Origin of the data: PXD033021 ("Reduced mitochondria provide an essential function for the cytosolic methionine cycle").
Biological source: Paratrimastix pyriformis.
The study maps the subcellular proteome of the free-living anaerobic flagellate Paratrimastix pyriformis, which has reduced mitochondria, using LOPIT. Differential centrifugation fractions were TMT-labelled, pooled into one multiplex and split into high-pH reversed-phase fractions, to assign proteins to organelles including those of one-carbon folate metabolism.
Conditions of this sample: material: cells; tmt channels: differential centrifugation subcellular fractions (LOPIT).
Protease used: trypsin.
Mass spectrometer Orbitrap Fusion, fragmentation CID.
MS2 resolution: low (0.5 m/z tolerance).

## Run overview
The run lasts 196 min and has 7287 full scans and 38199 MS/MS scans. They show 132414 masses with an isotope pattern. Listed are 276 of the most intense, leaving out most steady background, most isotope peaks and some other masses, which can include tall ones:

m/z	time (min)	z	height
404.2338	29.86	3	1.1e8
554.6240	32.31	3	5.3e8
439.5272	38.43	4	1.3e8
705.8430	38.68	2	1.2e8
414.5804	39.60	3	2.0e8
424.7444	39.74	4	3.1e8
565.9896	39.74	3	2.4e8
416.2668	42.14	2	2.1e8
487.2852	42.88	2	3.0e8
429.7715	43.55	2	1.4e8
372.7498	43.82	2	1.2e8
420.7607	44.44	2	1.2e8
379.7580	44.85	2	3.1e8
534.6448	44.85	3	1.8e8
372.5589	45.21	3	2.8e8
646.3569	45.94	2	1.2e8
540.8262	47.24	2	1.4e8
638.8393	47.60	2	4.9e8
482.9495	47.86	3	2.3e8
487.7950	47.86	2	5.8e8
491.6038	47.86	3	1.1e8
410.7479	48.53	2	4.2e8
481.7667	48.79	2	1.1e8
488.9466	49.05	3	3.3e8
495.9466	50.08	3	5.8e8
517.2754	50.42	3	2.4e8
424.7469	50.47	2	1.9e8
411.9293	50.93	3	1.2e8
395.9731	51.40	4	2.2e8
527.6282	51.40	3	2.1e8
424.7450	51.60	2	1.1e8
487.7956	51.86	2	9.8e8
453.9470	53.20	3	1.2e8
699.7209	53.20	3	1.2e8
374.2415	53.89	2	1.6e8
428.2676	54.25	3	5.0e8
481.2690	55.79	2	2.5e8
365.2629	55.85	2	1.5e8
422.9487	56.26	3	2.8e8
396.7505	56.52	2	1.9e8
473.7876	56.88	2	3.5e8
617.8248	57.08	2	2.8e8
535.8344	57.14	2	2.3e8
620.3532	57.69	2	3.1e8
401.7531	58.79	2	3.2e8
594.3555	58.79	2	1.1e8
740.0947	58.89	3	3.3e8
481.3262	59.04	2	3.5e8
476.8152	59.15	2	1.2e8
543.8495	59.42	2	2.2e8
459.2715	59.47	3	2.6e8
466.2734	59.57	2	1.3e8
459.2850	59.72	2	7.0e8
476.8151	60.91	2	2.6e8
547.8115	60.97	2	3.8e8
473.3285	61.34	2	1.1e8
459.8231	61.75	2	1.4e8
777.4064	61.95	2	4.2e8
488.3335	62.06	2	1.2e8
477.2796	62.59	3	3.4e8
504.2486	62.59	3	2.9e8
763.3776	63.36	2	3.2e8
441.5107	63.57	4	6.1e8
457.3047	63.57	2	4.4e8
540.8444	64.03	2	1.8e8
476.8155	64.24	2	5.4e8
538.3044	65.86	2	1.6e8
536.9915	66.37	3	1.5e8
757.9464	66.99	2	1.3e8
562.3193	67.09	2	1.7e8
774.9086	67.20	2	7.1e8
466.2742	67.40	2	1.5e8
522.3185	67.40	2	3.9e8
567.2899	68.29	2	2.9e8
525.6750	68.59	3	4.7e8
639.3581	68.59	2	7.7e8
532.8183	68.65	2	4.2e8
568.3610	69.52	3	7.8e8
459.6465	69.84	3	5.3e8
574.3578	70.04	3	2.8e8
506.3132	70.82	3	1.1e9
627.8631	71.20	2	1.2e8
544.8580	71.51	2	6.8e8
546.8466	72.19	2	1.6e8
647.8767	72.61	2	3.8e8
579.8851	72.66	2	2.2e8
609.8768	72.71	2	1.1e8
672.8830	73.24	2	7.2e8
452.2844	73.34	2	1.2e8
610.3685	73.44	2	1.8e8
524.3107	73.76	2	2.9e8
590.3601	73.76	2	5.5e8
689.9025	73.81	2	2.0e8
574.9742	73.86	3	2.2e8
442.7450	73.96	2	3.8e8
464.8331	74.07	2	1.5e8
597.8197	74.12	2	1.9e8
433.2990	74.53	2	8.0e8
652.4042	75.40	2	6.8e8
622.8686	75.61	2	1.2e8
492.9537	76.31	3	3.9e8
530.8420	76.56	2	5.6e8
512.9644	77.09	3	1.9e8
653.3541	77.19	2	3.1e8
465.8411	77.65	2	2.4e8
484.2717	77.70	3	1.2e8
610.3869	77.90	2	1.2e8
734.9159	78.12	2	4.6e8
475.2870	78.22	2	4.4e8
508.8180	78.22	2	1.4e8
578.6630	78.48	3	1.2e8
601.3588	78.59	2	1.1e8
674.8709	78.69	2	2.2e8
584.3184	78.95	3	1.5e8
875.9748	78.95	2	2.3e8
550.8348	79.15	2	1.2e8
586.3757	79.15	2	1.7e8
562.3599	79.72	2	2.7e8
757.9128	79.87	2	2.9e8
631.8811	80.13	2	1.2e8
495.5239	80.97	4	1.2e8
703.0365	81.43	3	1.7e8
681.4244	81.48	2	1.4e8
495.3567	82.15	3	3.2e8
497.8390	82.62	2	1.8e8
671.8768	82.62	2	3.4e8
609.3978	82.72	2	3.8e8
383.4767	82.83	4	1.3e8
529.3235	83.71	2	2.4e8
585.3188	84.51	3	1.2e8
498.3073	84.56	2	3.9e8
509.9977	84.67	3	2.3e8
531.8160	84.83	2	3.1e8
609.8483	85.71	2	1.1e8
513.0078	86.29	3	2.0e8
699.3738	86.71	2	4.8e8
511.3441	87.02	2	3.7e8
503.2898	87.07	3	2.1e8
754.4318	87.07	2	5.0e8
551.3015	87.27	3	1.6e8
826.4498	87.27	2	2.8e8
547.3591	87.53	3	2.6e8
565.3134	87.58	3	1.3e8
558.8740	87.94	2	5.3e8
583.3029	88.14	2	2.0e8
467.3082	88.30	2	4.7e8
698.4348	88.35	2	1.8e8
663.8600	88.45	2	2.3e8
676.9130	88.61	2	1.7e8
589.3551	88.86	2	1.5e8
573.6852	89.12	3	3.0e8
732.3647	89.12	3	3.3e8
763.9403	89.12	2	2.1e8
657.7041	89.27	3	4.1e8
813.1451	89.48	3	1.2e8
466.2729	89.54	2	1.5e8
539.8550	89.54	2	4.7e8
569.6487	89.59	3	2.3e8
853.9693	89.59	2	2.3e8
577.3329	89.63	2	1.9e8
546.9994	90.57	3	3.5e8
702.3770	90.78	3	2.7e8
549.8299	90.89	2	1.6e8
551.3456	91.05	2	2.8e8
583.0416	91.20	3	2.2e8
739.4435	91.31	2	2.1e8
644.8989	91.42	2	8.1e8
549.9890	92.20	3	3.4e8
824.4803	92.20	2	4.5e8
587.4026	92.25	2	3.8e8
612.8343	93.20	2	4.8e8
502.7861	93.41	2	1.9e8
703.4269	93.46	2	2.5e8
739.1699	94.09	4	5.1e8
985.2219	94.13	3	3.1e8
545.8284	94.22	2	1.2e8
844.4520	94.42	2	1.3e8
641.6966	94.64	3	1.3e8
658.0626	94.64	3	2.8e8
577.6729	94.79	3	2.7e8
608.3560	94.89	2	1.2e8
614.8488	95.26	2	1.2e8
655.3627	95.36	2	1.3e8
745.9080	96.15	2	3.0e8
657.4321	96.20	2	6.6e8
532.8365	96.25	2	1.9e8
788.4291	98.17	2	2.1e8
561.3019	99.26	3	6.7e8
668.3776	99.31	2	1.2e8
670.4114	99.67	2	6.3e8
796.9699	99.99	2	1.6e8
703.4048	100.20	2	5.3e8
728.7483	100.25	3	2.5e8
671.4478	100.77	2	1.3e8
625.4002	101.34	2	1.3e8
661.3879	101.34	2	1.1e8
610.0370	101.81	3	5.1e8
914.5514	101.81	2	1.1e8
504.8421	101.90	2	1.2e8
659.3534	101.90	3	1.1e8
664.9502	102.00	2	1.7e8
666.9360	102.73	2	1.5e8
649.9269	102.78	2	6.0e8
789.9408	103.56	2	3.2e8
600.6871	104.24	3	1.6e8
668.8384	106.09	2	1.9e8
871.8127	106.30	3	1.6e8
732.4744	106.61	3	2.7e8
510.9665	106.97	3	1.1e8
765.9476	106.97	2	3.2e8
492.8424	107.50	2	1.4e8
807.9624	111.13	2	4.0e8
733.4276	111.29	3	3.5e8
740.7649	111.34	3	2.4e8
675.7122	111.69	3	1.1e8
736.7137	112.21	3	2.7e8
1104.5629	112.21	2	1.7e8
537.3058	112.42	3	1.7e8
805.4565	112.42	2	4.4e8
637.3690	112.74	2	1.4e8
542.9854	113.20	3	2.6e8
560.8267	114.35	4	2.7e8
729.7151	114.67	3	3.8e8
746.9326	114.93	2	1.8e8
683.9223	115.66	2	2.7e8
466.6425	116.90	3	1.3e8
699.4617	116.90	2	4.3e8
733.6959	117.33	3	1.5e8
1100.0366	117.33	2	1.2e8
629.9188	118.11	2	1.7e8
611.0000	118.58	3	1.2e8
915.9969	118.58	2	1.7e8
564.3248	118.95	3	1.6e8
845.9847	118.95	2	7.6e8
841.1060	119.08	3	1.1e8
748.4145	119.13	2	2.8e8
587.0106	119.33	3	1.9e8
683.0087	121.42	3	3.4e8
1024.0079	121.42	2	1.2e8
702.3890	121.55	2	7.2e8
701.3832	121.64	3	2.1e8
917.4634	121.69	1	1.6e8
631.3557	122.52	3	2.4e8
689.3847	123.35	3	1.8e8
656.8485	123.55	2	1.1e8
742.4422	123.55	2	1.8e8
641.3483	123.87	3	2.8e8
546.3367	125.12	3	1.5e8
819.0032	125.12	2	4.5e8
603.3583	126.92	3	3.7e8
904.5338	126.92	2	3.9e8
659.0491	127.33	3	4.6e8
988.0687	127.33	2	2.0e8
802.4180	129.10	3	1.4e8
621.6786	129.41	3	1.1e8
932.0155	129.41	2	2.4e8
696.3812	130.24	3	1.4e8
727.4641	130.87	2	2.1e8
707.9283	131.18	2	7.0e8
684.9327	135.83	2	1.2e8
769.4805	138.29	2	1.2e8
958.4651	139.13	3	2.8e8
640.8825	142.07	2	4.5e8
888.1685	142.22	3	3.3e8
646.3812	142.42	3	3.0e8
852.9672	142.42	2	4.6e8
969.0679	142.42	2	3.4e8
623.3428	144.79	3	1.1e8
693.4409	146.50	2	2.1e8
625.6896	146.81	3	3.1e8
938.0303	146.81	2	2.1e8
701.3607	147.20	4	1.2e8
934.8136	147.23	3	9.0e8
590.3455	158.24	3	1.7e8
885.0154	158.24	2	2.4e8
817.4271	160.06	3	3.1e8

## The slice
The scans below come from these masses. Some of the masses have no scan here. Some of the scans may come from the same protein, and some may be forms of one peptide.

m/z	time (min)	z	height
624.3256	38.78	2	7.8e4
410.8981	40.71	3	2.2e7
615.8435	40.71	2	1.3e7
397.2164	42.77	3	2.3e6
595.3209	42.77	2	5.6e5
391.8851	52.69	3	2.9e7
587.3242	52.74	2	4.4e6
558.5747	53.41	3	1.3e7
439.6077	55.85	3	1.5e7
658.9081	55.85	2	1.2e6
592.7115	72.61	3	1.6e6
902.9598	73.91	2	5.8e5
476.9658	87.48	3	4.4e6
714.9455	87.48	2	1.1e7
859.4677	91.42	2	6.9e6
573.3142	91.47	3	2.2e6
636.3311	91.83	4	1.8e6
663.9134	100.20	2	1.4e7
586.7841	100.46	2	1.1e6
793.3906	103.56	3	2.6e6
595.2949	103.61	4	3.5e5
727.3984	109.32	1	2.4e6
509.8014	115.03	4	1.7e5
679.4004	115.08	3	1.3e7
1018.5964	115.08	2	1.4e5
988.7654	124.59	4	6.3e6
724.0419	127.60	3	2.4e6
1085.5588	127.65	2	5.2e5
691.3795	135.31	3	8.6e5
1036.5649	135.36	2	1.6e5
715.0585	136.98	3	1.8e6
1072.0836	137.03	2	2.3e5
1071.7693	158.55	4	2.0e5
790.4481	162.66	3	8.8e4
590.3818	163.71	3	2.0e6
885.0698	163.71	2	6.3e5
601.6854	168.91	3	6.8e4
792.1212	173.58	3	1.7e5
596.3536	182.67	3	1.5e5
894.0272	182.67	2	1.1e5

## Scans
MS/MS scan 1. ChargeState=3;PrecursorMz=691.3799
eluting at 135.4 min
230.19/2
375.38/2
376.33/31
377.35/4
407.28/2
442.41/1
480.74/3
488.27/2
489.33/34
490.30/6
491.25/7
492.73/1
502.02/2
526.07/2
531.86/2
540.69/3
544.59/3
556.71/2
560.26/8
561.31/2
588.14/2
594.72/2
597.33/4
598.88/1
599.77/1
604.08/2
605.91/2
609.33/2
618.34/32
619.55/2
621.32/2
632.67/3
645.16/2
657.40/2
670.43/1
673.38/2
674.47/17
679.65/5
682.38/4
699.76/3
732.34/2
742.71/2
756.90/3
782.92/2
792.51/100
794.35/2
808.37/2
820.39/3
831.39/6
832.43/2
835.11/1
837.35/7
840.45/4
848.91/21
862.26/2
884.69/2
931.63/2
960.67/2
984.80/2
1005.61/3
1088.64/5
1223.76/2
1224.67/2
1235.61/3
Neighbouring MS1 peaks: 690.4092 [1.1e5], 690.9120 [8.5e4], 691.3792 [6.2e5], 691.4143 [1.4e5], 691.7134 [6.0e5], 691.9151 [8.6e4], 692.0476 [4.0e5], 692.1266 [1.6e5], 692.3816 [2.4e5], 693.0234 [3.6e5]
Best candidate: [+229.1629]-NFPGSVEQFYNALK[+229.1629]
Reliability: 99%
Other possibilities: -
From: Fe-hydrogenase (PAPYR_6388, A0ABQ8UFD4)
Labelled peaks:
mz,ion
376.33,y1
489.33,y2
674.47,y4
837.35,y5
491.25,b2
588.14,b3
645.16,b4
831.39,b6
960.67,b7
480.74,b7 2+
1088.64,b8
1235.61,b9
618.34,b9 2+
699.76,b10 2+
756.90,b11 2+
792.51,b12 2+
848.91,b13 2+
820.39,y5-NH3
609.33,b9-H2O 2+
560.26,y3 or a3
377.35,y1 M+1
490.30,y2 M+1
832.43,b6 M+1

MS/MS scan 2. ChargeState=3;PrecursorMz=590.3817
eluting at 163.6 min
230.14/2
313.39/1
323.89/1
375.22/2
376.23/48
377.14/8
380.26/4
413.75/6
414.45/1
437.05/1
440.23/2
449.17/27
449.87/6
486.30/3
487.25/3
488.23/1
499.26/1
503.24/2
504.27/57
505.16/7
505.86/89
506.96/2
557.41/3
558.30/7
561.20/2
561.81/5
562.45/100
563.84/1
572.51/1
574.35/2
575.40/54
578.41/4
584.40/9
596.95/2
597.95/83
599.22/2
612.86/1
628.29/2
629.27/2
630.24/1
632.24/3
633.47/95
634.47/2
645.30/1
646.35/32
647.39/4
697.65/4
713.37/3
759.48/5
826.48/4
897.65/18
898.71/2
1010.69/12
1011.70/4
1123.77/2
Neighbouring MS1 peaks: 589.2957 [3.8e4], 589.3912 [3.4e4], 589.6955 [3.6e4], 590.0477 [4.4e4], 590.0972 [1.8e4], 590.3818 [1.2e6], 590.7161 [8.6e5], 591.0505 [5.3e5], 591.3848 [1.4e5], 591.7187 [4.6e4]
Best candidate: [+229.1629]-LLEGALALLAAQK[+229.1629]
Reliability: 99%
Other possibilities: -
From: Uncharacterized protein (PAPYR_1637, A0ABQ8US25)
Labelled peaks:
mz,ion
376.23,y1
504.27,y2
575.40,y3
646.35,y4
759.48,y5
380.26,y5 2+
713.37,b5
826.48,b6
413.75,b6 2+
897.65,b7
449.17,b7 2+
1010.69,b8
505.86,b8 2+
1123.77,b9
562.45,b9 2+
597.95,b10 2+
633.47,b11 2+
697.65,b12 2+
486.30,y2-H2O
487.25,y2-NH3
558.30,y3-NH3
628.29,y4-H2O
629.27,y4-NH3
377.14,y1 M+1
488.23,y2-NH3 M+1
505.16,y2 M+1
647.39,y4 M+1
898.71,b7 M+1
1011.70,b8 M+1

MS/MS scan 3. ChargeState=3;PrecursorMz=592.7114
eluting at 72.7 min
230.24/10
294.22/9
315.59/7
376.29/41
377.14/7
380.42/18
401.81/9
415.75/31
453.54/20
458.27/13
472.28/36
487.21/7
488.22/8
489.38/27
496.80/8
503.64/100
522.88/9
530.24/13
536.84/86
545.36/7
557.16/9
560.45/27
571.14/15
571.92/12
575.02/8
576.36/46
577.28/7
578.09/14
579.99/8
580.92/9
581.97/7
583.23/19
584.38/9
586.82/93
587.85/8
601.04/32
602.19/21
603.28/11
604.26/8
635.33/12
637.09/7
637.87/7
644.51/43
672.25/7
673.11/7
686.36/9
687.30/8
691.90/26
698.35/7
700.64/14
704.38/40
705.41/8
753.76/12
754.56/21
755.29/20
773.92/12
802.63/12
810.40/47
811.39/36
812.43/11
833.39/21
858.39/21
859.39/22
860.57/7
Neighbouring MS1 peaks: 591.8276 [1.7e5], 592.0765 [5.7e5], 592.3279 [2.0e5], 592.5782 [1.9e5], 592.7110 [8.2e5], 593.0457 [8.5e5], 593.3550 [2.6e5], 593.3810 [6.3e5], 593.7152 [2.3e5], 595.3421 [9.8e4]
Best candidate: [+229.1629]-K[+229.1629]ATALEQSLK[+229.1629]
Reliability: 99%
Other possibilities: -
From: Uncharacterized protein (PAPYR_3173, A0ABQ8US47)
Labelled peaks:
mz,ion
376.29,y1
489.38,y2
576.36,y3
704.38,y4
833.39,y5
294.22,b1 2+
380.42,b3 2+
415.75,b4 2+
472.28,b5 2+
536.84,b6 2+
601.04,b7 2+
644.51,b8 2+
635.33,b8-H2O 2+
691.90,b9-H2O 2+
586.82,parent-H2O 3+
377.14,y1 M+1
577.28,y3 M+1
705.41,y4 M+1

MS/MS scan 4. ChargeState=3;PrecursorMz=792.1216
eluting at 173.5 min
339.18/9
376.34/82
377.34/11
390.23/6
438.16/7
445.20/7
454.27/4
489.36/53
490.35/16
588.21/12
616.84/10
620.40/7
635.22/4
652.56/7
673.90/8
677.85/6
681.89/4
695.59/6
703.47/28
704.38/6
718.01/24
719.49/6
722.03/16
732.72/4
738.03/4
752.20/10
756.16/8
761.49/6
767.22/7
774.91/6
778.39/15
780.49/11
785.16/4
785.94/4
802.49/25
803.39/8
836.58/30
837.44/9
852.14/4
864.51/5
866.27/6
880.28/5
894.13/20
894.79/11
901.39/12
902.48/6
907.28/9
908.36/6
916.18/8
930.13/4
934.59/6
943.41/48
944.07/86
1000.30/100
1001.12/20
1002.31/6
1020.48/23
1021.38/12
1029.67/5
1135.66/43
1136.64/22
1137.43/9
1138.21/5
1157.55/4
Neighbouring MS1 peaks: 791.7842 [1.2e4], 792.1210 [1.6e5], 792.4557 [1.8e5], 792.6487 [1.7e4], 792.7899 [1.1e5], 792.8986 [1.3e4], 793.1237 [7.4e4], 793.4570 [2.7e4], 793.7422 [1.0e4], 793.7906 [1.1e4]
Best candidate: [+229.1629]-C[+57.0215]PFSSVLDPLQVVDVLK[+229.1629]
Reliability: 99%
Other possibilities: -
From: Fe-hydrogenase (PAPYR_6388, A0ABQ8UFD4)
Labelled peaks:
mz,ion
376.34,y1
489.36,y2
588.21,y3
703.47,y4
802.49,y5
901.39,y6
1029.67,y7
620.40,y9 2+
677.85,y10 2+
390.23,b1
907.28,b6
1020.48,b7
1135.66,b8
616.84,b9 2+
836.58,b13 2+
894.13,b14 2+
943.41,b15 2+
1000.30,b16 2+
377.34,y1 M+1
490.35,y2 M+1
704.38,y4 M+1
803.39,y5 M+1
902.48,y6 M+1
908.36,b6 M+1
1021.38,b7 M+1
1136.64,b8 M+1

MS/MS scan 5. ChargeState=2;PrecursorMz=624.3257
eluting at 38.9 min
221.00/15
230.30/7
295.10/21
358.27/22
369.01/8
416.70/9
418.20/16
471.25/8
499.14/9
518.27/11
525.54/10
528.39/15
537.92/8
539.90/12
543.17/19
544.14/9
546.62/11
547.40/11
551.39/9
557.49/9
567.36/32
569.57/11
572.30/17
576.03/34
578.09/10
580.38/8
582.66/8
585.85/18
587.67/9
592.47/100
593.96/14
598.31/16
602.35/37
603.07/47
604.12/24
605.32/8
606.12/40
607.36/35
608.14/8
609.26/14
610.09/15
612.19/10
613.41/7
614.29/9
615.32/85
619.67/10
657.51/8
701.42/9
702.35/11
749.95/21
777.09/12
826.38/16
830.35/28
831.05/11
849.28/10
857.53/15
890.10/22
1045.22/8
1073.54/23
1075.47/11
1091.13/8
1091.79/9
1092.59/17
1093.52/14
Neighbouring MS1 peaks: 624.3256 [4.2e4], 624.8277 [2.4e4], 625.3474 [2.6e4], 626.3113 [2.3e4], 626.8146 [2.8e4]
Best candidate: [+229.1629]-QLTEENER
Reliability: 99%
Other possibilities: -
From: Uncharacterized protein (PAPYR_3173, A0ABQ8US47)
Labelled peaks:
mz,ion
418.20,y3
358.27,b1
471.25,b2
572.30,b3
701.42,b4
830.35,b5
1073.54,b7
615.32,parent-H2O 2+

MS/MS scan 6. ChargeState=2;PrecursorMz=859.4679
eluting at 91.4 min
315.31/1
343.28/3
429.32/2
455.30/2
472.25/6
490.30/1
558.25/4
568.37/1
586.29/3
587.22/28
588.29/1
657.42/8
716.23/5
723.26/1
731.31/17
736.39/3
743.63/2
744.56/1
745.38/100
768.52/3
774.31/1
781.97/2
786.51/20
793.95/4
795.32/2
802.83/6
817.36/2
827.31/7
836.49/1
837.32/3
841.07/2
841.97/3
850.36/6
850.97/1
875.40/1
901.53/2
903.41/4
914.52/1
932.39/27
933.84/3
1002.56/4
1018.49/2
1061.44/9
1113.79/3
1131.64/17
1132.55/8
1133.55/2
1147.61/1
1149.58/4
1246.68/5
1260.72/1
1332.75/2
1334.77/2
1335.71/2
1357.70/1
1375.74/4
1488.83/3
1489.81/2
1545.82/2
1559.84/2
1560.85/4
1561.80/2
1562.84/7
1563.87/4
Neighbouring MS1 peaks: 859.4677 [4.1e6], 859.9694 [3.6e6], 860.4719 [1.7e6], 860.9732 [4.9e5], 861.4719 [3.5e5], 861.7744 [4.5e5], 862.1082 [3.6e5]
Best candidate: [+229.1629]-LEDETDEAK[+229.1629]PL
Reliability: 99%
Other possibilities: -
From: Fe-hydrogenase (PAPYR_6388, A0ABQ8UFD4)
Labelled peaks:
mz,ion
586.29,y3
657.42,y4
786.51,y5
901.53,y6
1002.56,y7
1131.64,y8
1246.68,y9
1375.74,y10
343.28,b1
472.25,b2
587.22,b3
716.23,b4
817.36,b5
932.39,b6
1061.44,b7
1132.55,b8
1489.81,b9
745.38,b9 2+
793.95,b10 2+
768.52,y5-H2O
850.36,parent-H2O 2+
588.29,b3 M+1
1133.55,b8 M+1

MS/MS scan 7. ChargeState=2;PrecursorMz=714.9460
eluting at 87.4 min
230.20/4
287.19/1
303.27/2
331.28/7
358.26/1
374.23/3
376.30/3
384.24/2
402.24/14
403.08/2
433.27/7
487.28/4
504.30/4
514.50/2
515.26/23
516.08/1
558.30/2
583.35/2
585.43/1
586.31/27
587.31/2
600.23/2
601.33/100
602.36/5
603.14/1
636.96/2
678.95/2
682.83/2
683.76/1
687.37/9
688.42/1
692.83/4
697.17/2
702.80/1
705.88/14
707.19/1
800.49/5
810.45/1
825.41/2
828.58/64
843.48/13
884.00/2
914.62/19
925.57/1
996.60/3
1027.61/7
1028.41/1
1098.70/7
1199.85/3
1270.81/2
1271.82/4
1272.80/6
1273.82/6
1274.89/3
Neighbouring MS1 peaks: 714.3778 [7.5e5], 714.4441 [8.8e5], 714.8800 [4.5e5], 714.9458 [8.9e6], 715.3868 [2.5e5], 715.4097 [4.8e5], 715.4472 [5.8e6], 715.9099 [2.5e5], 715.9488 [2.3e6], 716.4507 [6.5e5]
Best candidate: [+229.1629]-TALAEIPAGK[+229.1629]
Reliability: 99%
Other possibilities: -
From: Hercynylcysteine sulfoxide lyase (PAPYR_1008, A0ABQ8UU57)
Labelled peaks:
mz,ion
376.30,y1
433.27,y2
504.30,y3
601.33,y4
843.48,y6
914.62,y7
1027.61,y8
514.50,y8 2+
1098.70,y9
331.28,b1
402.24,b2
515.26,b3
586.31,b4
828.58,b6
925.57,b7
996.60,b8
384.24,b2-H2O
810.45,b6-H2O
374.23,a2
558.30,a4
687.37,a5
800.49,a6
705.88,parent-H2O 2+
403.08,b2 M+1
516.08,b3 M+1
587.31,b4 M+1
602.36,y4 M+1

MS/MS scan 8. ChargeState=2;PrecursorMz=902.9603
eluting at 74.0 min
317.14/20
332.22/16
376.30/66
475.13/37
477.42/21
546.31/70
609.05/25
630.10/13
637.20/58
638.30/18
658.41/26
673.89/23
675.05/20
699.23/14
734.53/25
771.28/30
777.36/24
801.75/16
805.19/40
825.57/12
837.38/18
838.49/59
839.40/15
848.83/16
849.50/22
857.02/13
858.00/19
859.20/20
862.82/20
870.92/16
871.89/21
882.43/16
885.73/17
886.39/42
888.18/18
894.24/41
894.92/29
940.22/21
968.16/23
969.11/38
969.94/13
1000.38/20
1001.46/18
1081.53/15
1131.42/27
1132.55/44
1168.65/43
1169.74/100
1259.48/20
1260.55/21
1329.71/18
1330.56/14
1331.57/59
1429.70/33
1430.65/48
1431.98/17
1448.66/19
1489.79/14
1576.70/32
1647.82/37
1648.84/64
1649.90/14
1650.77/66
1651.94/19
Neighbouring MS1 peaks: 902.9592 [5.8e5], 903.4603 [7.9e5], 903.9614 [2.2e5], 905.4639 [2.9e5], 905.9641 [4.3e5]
Best candidate: [+229.1629]-SC[+57.0215]C[+57.0215]PAYYQAVK[+229.1629]
Reliability: 99%
Other possibilities: -
From: Fe-hydrogenase (PAPYR_6388, A0ABQ8UFD4)
Labelled peaks:
mz,ion
376.30,y1
475.13,y2
546.31,y3
837.38,y5
1000.38,y6
1168.65,y8
317.14,b1
477.42,b2
637.20,b3
805.19,b5
968.16,b6
1131.42,b7
1259.48,b8
1429.70,b10
609.05,a3
894.24,parent-H2O 2+
638.30,b3 M+1

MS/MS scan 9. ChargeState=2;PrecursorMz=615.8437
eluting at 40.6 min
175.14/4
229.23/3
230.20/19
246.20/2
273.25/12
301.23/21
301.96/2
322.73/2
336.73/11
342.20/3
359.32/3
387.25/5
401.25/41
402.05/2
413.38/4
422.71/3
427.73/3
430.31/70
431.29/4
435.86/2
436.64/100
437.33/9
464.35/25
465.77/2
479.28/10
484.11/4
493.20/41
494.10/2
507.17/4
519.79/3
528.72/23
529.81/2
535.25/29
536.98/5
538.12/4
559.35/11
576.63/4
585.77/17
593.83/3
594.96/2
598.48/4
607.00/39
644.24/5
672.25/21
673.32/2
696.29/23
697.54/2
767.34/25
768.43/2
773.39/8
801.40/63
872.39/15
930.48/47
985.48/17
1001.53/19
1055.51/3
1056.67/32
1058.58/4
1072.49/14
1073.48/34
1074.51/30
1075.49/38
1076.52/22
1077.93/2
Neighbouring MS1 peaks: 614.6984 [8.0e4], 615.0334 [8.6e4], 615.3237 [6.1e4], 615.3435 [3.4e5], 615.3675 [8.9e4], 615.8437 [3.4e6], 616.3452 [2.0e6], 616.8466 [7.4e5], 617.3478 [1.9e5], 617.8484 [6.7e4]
Best candidate: [+229.1629]-AYAHEALAR
Reliability: 99%
Other possibilities: -
From: Fe-hydrogenase (PAPYR_6388, A0ABQ8UFD4)
Labelled peaks:
mz,ion
175.14,y1
246.20,y2
359.32,y3
430.31,y4
559.35,y5
696.29,y6
767.34,y7
930.48,y8
465.77,y8 2+
301.23,b1
464.35,b2
535.25,b3
672.25,b4
336.73,b4 2+
801.40,b5
401.25,b5 2+
872.39,b6
436.64,b6 2+
985.48,b7
493.20,b7 2+
1056.67,b8
528.72,b8 2+
342.20,y3-NH3
273.25,a1
773.39,a5
607.00,parent-H2O 2+
431.29,y4 M+1
673.32,b4 M+1
768.43,y7 M+1

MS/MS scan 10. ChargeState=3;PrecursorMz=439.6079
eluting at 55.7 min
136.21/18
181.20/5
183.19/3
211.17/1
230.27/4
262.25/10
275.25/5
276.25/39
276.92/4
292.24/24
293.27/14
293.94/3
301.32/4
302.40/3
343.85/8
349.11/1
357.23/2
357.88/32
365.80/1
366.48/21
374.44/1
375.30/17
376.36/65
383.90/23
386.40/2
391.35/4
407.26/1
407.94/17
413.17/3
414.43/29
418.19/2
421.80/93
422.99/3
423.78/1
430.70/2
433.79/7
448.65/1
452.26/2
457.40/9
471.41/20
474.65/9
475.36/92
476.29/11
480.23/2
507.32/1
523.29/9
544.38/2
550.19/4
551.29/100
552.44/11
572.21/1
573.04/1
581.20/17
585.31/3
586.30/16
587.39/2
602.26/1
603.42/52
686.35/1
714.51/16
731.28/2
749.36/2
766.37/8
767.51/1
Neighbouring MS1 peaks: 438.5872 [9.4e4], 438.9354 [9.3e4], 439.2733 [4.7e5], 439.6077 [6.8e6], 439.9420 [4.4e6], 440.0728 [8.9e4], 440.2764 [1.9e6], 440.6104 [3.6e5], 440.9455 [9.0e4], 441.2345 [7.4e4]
Best candidate: [+229.1629]-ALHYQVK[+229.1629]
Reliability: 99%
Other possibilities: -
From: Uncharacterized protein (PAPYR_3173, A0ABQ8US47)
Labelled peaks:
mz,ion
376.36,y1
475.36,y2
603.42,y3
766.37,y4
383.90,y4 2+
301.32,b1
414.43,b2
551.29,b3
276.25,b3 2+
714.51,b4
357.88,b4 2+
421.80,b5 2+
471.41,b6 2+
457.40,y2-H2O
386.40,a2
136.21,Imm-Y
476.29,y2 M+1
552.44,b3 M+1
767.51,y4 M+1

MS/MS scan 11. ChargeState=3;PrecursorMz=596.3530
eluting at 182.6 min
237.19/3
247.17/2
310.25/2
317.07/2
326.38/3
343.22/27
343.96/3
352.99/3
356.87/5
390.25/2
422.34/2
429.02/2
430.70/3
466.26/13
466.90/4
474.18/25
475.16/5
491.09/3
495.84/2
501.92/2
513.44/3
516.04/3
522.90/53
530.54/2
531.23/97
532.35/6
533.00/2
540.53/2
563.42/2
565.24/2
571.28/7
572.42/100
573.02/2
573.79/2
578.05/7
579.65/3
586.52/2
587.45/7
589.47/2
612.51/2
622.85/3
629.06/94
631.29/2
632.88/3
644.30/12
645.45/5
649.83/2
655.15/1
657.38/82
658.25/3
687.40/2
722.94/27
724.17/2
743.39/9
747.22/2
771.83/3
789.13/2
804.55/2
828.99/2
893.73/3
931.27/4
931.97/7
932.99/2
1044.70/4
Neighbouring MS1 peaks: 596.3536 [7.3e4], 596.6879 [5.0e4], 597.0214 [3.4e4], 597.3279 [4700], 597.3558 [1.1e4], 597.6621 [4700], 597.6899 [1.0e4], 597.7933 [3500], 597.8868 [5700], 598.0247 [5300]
Best candidate: [+229.1629]-AFLADLALVLGMPAR
Reliability: 99%
Other possibilities: -
From: Uncharacterized protein (PAPYR_1637, A0ABQ8US25)
Labelled peaks:
mz,ion
343.22,y3
474.18,y4
531.23,y5
644.30,y6
743.39,y7
466.26,b7 2+
1044.70,b8
522.90,b8 2+
572.42,b9 2+
629.06,b10 2+
657.38,b11 2+
722.94,b12 2+
475.16,y4 M+1
532.35,y5 M+1
645.45,y6 M+1

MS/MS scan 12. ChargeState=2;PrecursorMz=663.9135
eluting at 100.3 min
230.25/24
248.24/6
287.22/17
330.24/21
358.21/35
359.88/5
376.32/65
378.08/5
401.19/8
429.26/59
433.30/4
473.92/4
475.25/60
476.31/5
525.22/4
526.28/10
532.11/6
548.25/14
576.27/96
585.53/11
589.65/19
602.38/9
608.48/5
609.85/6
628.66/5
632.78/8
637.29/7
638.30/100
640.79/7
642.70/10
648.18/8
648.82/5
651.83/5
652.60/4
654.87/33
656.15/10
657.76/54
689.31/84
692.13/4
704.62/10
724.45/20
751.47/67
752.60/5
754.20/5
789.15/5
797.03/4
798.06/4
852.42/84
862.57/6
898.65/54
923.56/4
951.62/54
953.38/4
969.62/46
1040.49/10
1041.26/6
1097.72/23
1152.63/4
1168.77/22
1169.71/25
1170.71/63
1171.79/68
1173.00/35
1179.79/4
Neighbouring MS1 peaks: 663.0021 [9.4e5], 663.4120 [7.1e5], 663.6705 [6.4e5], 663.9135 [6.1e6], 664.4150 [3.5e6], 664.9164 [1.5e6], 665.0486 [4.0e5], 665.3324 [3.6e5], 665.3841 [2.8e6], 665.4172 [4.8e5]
Best candidate: [+229.1629]-GAAFLYVK[+229.1629]
Reliability: 99%
Other possibilities: -
From: Hercynylcysteine sulfoxide lyase (PAPYR_1008, A0ABQ8UU57)
Labelled peaks:
mz,ion
376.32,y1
475.25,y2
638.30,y3
751.47,y4
898.65,y5
969.62,y6
1040.49,y7
287.22,b1
358.21,b2
429.26,b3
576.27,b4
689.31,b5
852.42,b6
951.62,b7
330.24,a2
401.19,a3
923.56,a7
654.87,parent-H2O 2+
476.31,y2 M+1
752.60,y4 M+1

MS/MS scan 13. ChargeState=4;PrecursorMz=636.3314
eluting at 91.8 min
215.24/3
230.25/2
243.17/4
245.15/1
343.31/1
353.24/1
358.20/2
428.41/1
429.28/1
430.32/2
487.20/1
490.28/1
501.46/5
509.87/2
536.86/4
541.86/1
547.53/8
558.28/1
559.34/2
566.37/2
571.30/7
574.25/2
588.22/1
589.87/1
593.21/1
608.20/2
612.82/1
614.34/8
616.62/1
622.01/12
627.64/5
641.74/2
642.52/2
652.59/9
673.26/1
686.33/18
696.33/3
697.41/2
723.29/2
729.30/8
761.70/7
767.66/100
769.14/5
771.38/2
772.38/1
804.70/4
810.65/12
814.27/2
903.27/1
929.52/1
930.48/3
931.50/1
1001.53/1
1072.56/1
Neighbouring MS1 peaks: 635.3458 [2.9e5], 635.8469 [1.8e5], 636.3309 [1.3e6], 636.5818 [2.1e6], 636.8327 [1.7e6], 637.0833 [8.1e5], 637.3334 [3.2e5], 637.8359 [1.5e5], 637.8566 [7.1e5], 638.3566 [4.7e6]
Compared with scan 9, the neutral mass is about 1311.62 Da heavier. The peaks in common include scan 9's y5, y6 and y8.
Best candidate: LEDETDEAK[+229.1629]PLAAYAHEALAR
Reliability: 99%
Other possibilities: -
From: Fe-hydrogenase (PAPYR_6388, A0ABQ8UFD4)
Labelled peaks:
mz,ion
559.34,y5
696.33,y6
930.48,y8
501.46,y9 2+
536.86,y10 2+
547.53,y13 3+
614.34,y15 3+
652.59,y16 3+
686.33,y17 3+
767.66,y19 3+
810.65,y20 3+
243.17,b2
771.38,b12 2+
814.27,b7-H2O
622.01,b9-H2O 2+
215.24,a2
697.41,y6 M+1
931.50,y8 M+1

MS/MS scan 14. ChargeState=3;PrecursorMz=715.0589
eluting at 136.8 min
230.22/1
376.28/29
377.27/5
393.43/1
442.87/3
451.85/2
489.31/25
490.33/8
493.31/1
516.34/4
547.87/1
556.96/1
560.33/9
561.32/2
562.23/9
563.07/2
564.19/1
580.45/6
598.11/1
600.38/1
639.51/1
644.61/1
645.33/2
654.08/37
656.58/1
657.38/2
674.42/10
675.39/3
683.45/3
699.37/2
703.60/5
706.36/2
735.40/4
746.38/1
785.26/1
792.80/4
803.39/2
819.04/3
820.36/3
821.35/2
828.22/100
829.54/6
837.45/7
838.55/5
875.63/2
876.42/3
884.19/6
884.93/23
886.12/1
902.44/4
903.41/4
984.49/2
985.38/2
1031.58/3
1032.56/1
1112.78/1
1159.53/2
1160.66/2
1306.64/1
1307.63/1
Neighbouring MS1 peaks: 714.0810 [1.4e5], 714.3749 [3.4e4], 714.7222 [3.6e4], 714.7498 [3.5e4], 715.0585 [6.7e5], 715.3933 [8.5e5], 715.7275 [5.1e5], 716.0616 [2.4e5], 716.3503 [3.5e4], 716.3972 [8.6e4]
Compared with scan 1, this peptide measures about 71.04 Da heavier. The peaks in common include that scan's y1, y2, y4 and y5. Shifted by that mass, divided by the ion's charge: scan 1's b2 to 562.23 (b3 here), b6 to 902.44 (b7 here), b7 to 1031.58 (b8 here), b7 2+ to 516.34 (b8 2+ here), b8 to 1159.53 (b9 here).
Best candidate: [+229.1629]-ANFPGSVEQFYNALK[+229.1629]
Reliability: 99%
Other possibilities: -
From: Fe-hydrogenase (PAPYR_6388, A0ABQ8UFD4)
Labelled peaks:
mz,ion
376.28,y1
489.31,y2
560.33,y3
674.42,y4
837.45,y5
984.49,y6
562.23,b3
803.39,b6
902.44,b7
1031.58,b8
516.34,b8 2+
1159.53,b9
580.45,b9 2+
1306.64,b10
654.08,b10 2+
735.40,b11 2+
792.80,b12 2+
828.22,b13 2+
884.93,b14 2+
820.36,y5-NH3
442.87,b7-H2O 2+
819.04,b13-H2O 2+
377.27,y1 M+1
490.33,y2 M+1
561.32,y3 M+1
563.07,b3 M+1
675.39,y4 M+1
821.35,y5-NH3 M+1
1032.56,b8 M+1
1160.66,b9 M+1
1307.63,b10 M+1

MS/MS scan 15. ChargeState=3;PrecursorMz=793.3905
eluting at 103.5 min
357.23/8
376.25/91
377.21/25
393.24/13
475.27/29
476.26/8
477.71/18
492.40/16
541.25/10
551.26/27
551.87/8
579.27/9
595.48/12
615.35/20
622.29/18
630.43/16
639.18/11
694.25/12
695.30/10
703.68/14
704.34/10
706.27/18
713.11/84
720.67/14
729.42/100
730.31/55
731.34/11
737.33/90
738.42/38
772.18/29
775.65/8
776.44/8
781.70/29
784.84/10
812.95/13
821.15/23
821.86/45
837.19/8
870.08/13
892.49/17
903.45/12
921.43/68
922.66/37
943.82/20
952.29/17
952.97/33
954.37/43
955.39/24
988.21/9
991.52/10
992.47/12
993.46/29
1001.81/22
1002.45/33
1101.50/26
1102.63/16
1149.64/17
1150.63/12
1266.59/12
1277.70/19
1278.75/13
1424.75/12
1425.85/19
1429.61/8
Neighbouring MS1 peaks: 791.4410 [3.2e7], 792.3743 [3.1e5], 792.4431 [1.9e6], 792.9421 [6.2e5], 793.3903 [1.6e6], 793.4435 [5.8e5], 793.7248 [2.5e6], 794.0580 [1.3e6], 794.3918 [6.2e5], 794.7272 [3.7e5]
Best candidate: [+229.1629]-YVSGTPSPMQFC[+57.0215]GDM[+15.9949]VK[+229.1629]
Reliability: 99%
Other possibilities: -
From: Fe-hydrogenase (PAPYR_6388, A0ABQ8UFD4)
Labelled peaks:
mz,ion
376.25,y1
475.27,y2
622.29,y3
954.37,y6
477.71,y6 2+
1101.50,y7
615.35,y8 2+
729.42,y10 2+
993.46,y16 2+
393.24,b1
579.27,b3
921.43,b7
1149.64,b9
1277.70,b10
639.18,b10 2+
1424.75,b11
713.11,b11 2+
952.29,b15 2+
1001.81,b16 2+
903.45,b7-H2O
630.43,b10-H2O 2+
870.08,b14-H2O 2+
551.26,a3 or y7 2+
737.33,y4 or b5
821.15,y12 2+ or b13 2+
377.21,y1 M+1
476.26,y2 M+1
955.39,y6 M+1
1102.63,y7 M+1
1150.63,b9 M+1
1278.75,b10 M+1

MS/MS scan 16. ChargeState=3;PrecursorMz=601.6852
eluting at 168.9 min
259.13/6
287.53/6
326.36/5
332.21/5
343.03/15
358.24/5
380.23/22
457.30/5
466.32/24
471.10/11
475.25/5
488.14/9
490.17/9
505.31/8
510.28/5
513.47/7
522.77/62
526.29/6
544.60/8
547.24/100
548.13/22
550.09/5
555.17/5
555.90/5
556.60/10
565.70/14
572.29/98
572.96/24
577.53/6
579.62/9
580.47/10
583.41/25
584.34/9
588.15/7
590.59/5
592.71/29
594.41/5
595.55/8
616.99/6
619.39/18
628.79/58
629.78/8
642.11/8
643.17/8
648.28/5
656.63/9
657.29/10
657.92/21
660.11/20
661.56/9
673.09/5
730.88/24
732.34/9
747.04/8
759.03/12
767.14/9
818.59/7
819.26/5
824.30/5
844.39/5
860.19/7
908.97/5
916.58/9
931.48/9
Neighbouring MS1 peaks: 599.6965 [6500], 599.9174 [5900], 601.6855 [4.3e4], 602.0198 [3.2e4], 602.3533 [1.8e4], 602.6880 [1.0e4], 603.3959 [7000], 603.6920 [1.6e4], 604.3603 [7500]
Against scan 11, the neutral mass is about 16.00 Da heavier. Recurring here: scan 11's b7 2+, b8 2+, b9 2+, b10 2+, b11 2+ and y3. Moved by the same mass, divided by the ion's charge: scan 11's b12 2+ to 730.88, y4 to 490.17, y5 to 547.24, y6 to 660.11.
Best candidate: [+229.1629]-AFLADLALVLGM[+15.9949]PAR
Reliability: 99%
Other possibilities: -
From: Uncharacterized protein (PAPYR_1637, A0ABQ8US25)
Labelled peaks:
mz,ion
343.03,y3
490.17,y4
547.24,y5
660.11,y6
380.23,y7 2+
931.48,b7
466.32,b7 2+
522.77,b8 2+
572.29,b9 2+
628.79,b10 2+
657.29,b11 2+
730.88,b12 2+
548.13,y5 M+1

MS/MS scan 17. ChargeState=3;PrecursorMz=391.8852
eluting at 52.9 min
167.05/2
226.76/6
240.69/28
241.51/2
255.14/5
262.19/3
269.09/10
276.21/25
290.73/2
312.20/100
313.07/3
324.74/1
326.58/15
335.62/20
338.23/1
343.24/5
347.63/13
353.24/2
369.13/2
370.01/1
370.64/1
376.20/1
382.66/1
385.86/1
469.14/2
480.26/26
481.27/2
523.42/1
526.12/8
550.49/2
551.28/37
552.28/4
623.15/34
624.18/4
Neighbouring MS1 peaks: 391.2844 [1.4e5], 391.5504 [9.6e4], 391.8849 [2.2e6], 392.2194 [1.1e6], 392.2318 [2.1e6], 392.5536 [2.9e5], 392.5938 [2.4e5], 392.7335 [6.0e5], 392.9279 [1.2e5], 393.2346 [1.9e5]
Best candidate: [+229.1629]-LHAPGMYR
Reliability: 99%
Other possibilities: -
From: Fe-hydrogenase (PAPYR_6388, A0ABQ8UFD4)
Labelled peaks:
mz,ion
469.14,y3
526.12,y4
623.15,y5
312.20,y5 2+
347.63,y6 2+
343.24,b1
480.26,b2
240.69,b2 2+
551.28,b3
276.21,b3 2+
481.27,b2 M+1
552.28,b3 M+1
624.18,y5 M+1

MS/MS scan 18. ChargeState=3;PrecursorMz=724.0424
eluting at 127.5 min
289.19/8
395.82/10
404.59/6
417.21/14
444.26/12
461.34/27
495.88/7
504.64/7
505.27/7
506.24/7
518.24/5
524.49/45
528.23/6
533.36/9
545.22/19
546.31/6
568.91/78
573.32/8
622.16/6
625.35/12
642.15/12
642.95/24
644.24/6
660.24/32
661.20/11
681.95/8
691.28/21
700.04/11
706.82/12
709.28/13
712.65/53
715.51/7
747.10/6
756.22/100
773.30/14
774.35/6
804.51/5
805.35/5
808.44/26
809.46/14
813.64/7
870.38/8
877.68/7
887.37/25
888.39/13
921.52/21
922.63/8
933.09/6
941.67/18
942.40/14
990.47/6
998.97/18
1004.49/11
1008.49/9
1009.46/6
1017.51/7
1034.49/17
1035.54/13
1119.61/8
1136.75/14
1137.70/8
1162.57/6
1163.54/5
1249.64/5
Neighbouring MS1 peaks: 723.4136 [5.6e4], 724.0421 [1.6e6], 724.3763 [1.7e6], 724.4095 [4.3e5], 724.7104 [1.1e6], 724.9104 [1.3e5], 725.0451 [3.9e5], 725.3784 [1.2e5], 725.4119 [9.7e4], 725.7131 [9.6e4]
Best candidate: [+229.1629]-ASSFSVLSGAFNLDQQNR
Reliability: 99%
Other possibilities: -
From: Uncharacterized protein (PAPYR_1637, A0ABQ8US25)
Labelled peaks:
mz,ion
289.19,y2
417.21,y3
545.22,y4
660.24,y5
773.30,y6
887.37,y7
444.26,y7 2+
1034.49,y8
1162.57,y10
1249.64,y11
625.35,y11 2+
681.95,y12 2+
622.16,b4
709.28,b5
808.44,b6
921.52,b7
461.34,b7 2+
1008.49,b8
533.36,b9 2+
568.91,b10 2+
756.22,b13 2+
813.64,b14 2+
941.67,b16 2+
998.97,b17 2+
528.23,y4-NH3
870.38,y7-NH3
1017.51,y8-NH3
990.47,b8-H2O
524.49,b9-H2O 2+
804.51,b14-H2O 2+
546.31,y4 M+1
661.20,y5 M+1
774.35,y6 M+1
809.46,b6 M+1
888.39,y7 M+1
922.63,b7 M+1
1009.46,b8 M+1
1035.54,y8 M+1
1163.54,y10 M+1

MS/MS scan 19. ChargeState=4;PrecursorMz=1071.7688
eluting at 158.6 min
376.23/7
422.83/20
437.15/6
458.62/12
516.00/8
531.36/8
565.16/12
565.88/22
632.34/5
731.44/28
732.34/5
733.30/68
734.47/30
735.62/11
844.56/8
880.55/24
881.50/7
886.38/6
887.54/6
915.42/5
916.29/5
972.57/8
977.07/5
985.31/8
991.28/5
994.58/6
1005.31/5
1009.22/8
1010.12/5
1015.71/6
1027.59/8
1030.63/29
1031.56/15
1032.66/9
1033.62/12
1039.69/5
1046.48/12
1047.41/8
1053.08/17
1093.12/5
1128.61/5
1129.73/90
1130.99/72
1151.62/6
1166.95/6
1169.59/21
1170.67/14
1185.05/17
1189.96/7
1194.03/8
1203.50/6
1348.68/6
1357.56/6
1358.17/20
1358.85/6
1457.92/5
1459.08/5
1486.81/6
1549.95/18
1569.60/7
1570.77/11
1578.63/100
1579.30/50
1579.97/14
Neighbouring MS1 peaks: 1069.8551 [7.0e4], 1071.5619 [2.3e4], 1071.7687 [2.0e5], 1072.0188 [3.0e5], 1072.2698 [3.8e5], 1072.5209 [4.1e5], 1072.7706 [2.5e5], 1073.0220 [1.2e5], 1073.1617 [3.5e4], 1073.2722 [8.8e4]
Best candidate: [+229.1629]-TTVTVLADVPSGSLNSQSFSSYSLDETVC[+57.0215]EFPENFAR
Reliability: 90%
Other possibilities: -
From: Uncharacterized protein (PAPYR_1637, A0ABQ8US25)
Labelled peaks:
mz,ion
733.30,y6
880.55,y7
1169.59,y9
1357.56,y23 2+
1578.63,y28 2+
531.36,b3
632.34,b4
731.44,b5
844.56,b6
422.83,b6 2+
915.42,b7
1030.63,b8
516.00,b8 2+
1129.73,b9
1570.77,b14
376.23,y3-NH3
1151.62,y9-H2O
1348.68,y23-H2O 2+
985.31,b18-H2O 2+
732.34,b5 M+1
734.47,y6 M+1
881.50,y7 M+1
1031.56,b8 M+1
1170.67,y9 M+1

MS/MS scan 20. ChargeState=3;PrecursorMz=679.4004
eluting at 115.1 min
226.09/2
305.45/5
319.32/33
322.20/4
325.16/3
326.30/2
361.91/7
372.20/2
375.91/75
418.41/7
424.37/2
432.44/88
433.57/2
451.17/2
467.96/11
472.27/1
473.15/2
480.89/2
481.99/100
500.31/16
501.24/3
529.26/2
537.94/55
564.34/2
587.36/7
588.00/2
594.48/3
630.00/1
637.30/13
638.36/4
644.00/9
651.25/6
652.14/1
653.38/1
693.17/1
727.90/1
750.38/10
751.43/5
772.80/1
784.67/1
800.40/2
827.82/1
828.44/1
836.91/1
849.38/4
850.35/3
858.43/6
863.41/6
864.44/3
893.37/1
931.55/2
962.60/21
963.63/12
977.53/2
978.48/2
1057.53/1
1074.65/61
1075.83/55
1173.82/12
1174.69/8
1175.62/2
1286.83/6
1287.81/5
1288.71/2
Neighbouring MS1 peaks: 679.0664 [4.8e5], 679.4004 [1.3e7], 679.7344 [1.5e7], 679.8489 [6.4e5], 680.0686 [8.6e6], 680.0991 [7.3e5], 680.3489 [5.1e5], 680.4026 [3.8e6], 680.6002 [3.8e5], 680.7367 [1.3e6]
Best candidate: [+229.1629]-AAQHLIVPQVVSLEFR
Reliability: 99%
Other possibilities: -
From: Hercynylcysteine sulfoxide lyase (PAPYR_1008, A0ABQ8UU57)
Labelled peaks:
mz,ion
322.20,y2
226.09,y3 2+
651.25,y5
977.53,y8
1074.65,y9
537.94,y9 2+
1173.82,y10
587.36,y10 2+
500.31,b3
637.30,b4
319.32,b4 2+
863.41,b6
432.44,b6 2+
962.60,b7
481.99,b7 2+
594.48,b9 2+
931.55,b15 2+
375.91,b5 2+ or y6 2+
644.00,y11 2+ or b10 2+
750.38,y6 or b5
501.24,b3 M+1
638.36,b4 M+1
652.14,y5 M+1
864.44,b6 M+1
963.63,b7 M+1
978.48,y8 M+1
1174.69,y10 M+1

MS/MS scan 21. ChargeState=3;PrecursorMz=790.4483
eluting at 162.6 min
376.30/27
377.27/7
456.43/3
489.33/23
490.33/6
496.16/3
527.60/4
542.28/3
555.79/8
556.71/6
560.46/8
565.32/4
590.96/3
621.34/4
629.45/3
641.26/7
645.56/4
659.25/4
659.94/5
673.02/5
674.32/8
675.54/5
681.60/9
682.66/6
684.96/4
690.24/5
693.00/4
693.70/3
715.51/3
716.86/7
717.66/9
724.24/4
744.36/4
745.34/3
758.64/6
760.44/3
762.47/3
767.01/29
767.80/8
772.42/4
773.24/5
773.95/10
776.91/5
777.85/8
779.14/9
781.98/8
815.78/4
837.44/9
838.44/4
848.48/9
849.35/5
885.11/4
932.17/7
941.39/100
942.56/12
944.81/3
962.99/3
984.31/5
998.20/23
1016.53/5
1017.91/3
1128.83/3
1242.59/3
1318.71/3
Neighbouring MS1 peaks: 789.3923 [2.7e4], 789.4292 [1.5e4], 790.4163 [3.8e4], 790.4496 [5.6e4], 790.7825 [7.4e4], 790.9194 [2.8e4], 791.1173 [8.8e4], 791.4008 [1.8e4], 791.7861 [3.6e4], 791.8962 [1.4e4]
Relative to scan 14, the neutral mass is about 226.17 Da heavier. Shared peaks include that scan's y1, y2, y3, y4 and y5. Shifted by that mass, divided by the ion's charge: that scan's b8 2+ to 629.45 (b10 2+ here), b10 2+ to 767.01 (b12 2+ here), b11 2+ to 848.48 (b13 2+ here), b13 2+ to 941.39 (b15 2+ here).
Best candidate: [+229.1629]-ILANFPGSVEQFYNALK[+229.1629]
Reliability: 99%
Other possibilities: -
From: Fe-hydrogenase (PAPYR_6388, A0ABQ8UFD4)
Labelled peaks:
mz,ion
376.30,y1
489.33,y2
560.46,y3
674.32,y4
837.44,y5
621.34,y8 2+
456.43,b2
629.45,b10 2+
767.01,b12 2+
848.48,b13 2+
941.39,b15 2+
555.79,b9-H2O 2+
377.27,y1 M+1
490.33,y2 M+1
838.44,y5 M+1

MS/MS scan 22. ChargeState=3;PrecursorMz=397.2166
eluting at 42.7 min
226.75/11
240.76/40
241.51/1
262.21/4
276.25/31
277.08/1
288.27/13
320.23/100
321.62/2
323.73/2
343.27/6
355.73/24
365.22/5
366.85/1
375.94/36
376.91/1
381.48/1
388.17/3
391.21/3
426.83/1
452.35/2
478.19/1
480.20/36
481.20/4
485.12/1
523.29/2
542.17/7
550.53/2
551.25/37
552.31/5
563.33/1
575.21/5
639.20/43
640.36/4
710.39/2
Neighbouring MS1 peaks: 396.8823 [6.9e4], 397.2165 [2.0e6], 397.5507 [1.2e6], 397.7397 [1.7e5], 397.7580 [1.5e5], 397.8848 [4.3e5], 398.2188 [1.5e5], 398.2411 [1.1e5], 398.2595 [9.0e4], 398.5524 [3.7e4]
Against scan 17, this peptide measures about 15.99 Da heavier. Shared peaks include scan 17's b1, b2, b2 2+, b3 and b3 2+. Shifted by that mass, divided by the ion's charge: that scan's y4 to 542.17, y5 to 639.20, y5 2+ to 320.23, y6 2+ to 355.73.
Best candidate: [+229.1629]-LHAPGM[+15.9949]YR
Reliability: 99%
Other possibilities: -
From: Fe-hydrogenase (PAPYR_6388, A0ABQ8UFD4)
Labelled peaks:
mz,ion
542.17,y4
639.20,y5
320.23,y5 2+
355.73,y6 2+
343.27,b1
480.20,b2
240.76,b2 2+
551.25,b3
276.25,b3 2+
391.21,parent-H2O 3+
481.20,b2 M+1
552.31,b3 M+1
640.36,y5 M+1

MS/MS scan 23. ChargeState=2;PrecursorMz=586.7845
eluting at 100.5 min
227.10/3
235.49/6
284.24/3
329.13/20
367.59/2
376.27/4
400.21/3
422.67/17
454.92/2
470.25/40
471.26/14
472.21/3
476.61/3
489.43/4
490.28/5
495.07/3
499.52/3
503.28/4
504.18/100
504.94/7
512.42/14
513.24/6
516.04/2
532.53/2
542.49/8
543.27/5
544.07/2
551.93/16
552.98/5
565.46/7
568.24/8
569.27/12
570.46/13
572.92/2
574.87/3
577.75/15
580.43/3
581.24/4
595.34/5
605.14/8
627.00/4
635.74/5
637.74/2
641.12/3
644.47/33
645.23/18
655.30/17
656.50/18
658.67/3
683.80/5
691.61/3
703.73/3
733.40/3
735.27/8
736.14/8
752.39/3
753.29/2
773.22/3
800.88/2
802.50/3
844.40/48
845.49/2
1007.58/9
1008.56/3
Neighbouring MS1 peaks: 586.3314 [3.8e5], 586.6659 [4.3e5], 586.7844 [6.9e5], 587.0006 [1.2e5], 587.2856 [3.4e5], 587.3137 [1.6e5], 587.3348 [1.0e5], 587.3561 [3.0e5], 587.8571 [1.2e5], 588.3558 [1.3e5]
Best candidate: [+229.1629]-NC[+57.0215]TPAAYF
Reliability: 98%
Other possibilities: -
From: Fe-hydrogenase (PAPYR_6388, A0ABQ8UFD4)
Labelled peaks:
mz,ion
329.13,y2
400.21,y3
568.24,y5
504.18,b2
844.40,b6
1007.58,b7
577.75,parent-H2O 2+
845.49,b6 M+1
1008.56,b7 M+1

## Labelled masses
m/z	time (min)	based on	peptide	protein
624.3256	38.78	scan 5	[+229.1629]-QLTEENER	Uncharacterized protein (A0ABQ8US47)
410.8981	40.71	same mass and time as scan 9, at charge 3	[+229.1629]-AYAHEALAR	Fe-hydrogenase (A0ABQ8UFD4)
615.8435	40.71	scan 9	[+229.1629]-AYAHEALAR	Fe-hydrogenase (A0ABQ8UFD4)
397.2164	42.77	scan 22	[+229.1629]-LHAPGM[+15.9949]YR	Fe-hydrogenase (A0ABQ8UFD4)
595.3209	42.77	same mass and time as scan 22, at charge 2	[+229.1629]-LHAPGM[+15.9949]YR	Fe-hydrogenase (A0ABQ8UFD4)
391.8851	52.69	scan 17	[+229.1629]-LHAPGMYR	Fe-hydrogenase (A0ABQ8UFD4)
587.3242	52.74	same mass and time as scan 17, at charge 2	[+229.1629]-LHAPGMYR	Fe-hydrogenase (A0ABQ8UFD4)
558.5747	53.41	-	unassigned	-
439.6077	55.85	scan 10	[+229.1629]-ALHYQVK[+229.1629]	Uncharacterized protein (A0ABQ8US47)
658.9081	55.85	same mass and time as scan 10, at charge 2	[+229.1629]-ALHYQVK[+229.1629]	Uncharacterized protein (A0ABQ8US47)
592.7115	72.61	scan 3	[+229.1629]-K[+229.1629]ATALEQSLK[+229.1629]	Uncharacterized protein (A0ABQ8US47)
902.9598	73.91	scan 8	[+229.1629]-SC[+57.0215]C[+57.0215]PAYYQAVK[+229.1629]	Fe-hydrogenase (A0ABQ8UFD4)
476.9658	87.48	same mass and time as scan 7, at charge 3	[+229.1629]-TALAEIPAGK[+229.1629]	Hercynylcysteine sulfoxide lyase (A0ABQ8UU57)
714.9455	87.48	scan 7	[+229.1629]-TALAEIPAGK[+229.1629]	Hercynylcysteine sulfoxide lyase (A0ABQ8UU57)
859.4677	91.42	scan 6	[+229.1629]-LEDETDEAK[+229.1629]PL	Fe-hydrogenase (A0ABQ8UFD4)
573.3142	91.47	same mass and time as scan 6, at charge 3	[+229.1629]-LEDETDEAK[+229.1629]PL	Fe-hydrogenase (A0ABQ8UFD4)
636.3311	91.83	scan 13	LEDETDEAK[+229.1629]PLAAYAHEALAR	Fe-hydrogenase (A0ABQ8UFD4)
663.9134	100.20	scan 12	[+229.1629]-GAAFLYVK[+229.1629]	Hercynylcysteine sulfoxide lyase (A0ABQ8UU57)
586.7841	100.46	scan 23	[+229.1629]-NC[+57.0215]TPAAYF	Fe-hydrogenase (A0ABQ8UFD4)
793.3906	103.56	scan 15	[+229.1629]-YVSGTPSPMQFC[+57.0215]GDM[+15.9949]VK[+229.1629]	Fe-hydrogenase (A0ABQ8UFD4)
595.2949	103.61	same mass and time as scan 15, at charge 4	[+229.1629]-YVSGTPSPMQFC[+57.0215]GDM[+15.9949]VK[+229.1629]	Fe-hydrogenase (A0ABQ8UFD4)
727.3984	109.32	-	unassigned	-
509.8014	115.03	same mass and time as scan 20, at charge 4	[+229.1629]-AAQHLIVPQVVSLEFR	Hercynylcysteine sulfoxide lyase (A0ABQ8UU57)
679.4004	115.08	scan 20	[+229.1629]-AAQHLIVPQVVSLEFR	Hercynylcysteine sulfoxide lyase (A0ABQ8UU57)
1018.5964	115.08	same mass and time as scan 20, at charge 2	[+229.1629]-AAQHLIVPQVVSLEFR	Hercynylcysteine sulfoxide lyase (A0ABQ8UU57)
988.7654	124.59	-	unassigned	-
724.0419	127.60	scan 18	[+229.1629]-ASSFSVLSGAFNLDQQNR	Uncharacterized protein (A0ABQ8US25)
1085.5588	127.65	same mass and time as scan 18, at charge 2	[+229.1629]-ASSFSVLSGAFNLDQQNR	Uncharacterized protein (A0ABQ8US25)
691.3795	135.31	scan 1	[+229.1629]-NFPGSVEQFYNALK[+229.1629]	Fe-hydrogenase (A0ABQ8UFD4)
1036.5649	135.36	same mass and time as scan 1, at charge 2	[+229.1629]-NFPGSVEQFYNALK[+229.1629]	Fe-hydrogenase (A0ABQ8UFD4)
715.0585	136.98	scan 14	[+229.1629]-ANFPGSVEQFYNALK[+229.1629]	Fe-hydrogenase (A0ABQ8UFD4)
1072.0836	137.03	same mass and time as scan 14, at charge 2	[+229.1629]-ANFPGSVEQFYNALK[+229.1629]	Fe-hydrogenase (A0ABQ8UFD4)
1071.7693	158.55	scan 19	[+229.1629]-TTVTVLADVPSGSLNSQSFSSYSLDETVC[+57.0215]EFPENFAR	Uncharacterized protein (A0ABQ8US25)
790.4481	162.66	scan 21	[+229.1629]-ILANFPGSVEQFYNALK[+229.1629]	Fe-hydrogenase (A0ABQ8UFD4)
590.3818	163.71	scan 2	[+229.1629]-LLEGALALLAAQK[+229.1629]	Uncharacterized protein (A0ABQ8US25)
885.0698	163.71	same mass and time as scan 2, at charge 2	[+229.1629]-LLEGALALLAAQK[+229.1629]	Uncharacterized protein (A0ABQ8US25)
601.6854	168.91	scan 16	[+229.1629]-AFLADLALVLGM[+15.9949]PAR	Uncharacterized protein (A0ABQ8US25)
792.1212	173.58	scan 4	[+229.1629]-C[+57.0215]PFSSVLDPLQVVDVLK[+229.1629]	Fe-hydrogenase (A0ABQ8UFD4)
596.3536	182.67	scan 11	[+229.1629]-AFLADLALVLGMPAR	Uncharacterized protein (A0ABQ8US25)
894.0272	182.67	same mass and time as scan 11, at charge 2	[+229.1629]-AFLADLALVLGMPAR	Uncharacterized protein (A0ABQ8US25)

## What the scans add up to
- Scans 1, 4, 6, 8, 9, 13, 14, 15, 17, 21, 22 and 23: 11 peptides of Fe-hydrogenase (PAPYR_6388, A0ABQ8UFD4). These scans cover residues 91-111, 129-136, 228-244, 260-276 and 316-351 of its 626 residues.
- Scans 2, 11, 16, 18 and 19: 4 peptides of Uncharacterized protein (PAPYR_1637, A0ABQ8US25). These scans cover residues 16-33, 69-105, 159-173 and 207-219 of its 333 residues.
- Scans 3, 5 and 10: 3 peptides of Uncharacterized protein (PAPYR_3173, A0ABQ8US47). These scans cover residues 65-82 and 89-95 of its 114 residues.
- Scans 7, 12 and 20: 3 peptides of Hercynylcysteine sulfoxide lyase (PAPYR_1008, A0ABQ8UU57). These scans cover residues 155-164, 235-242 and 244-259 of its 431 residues.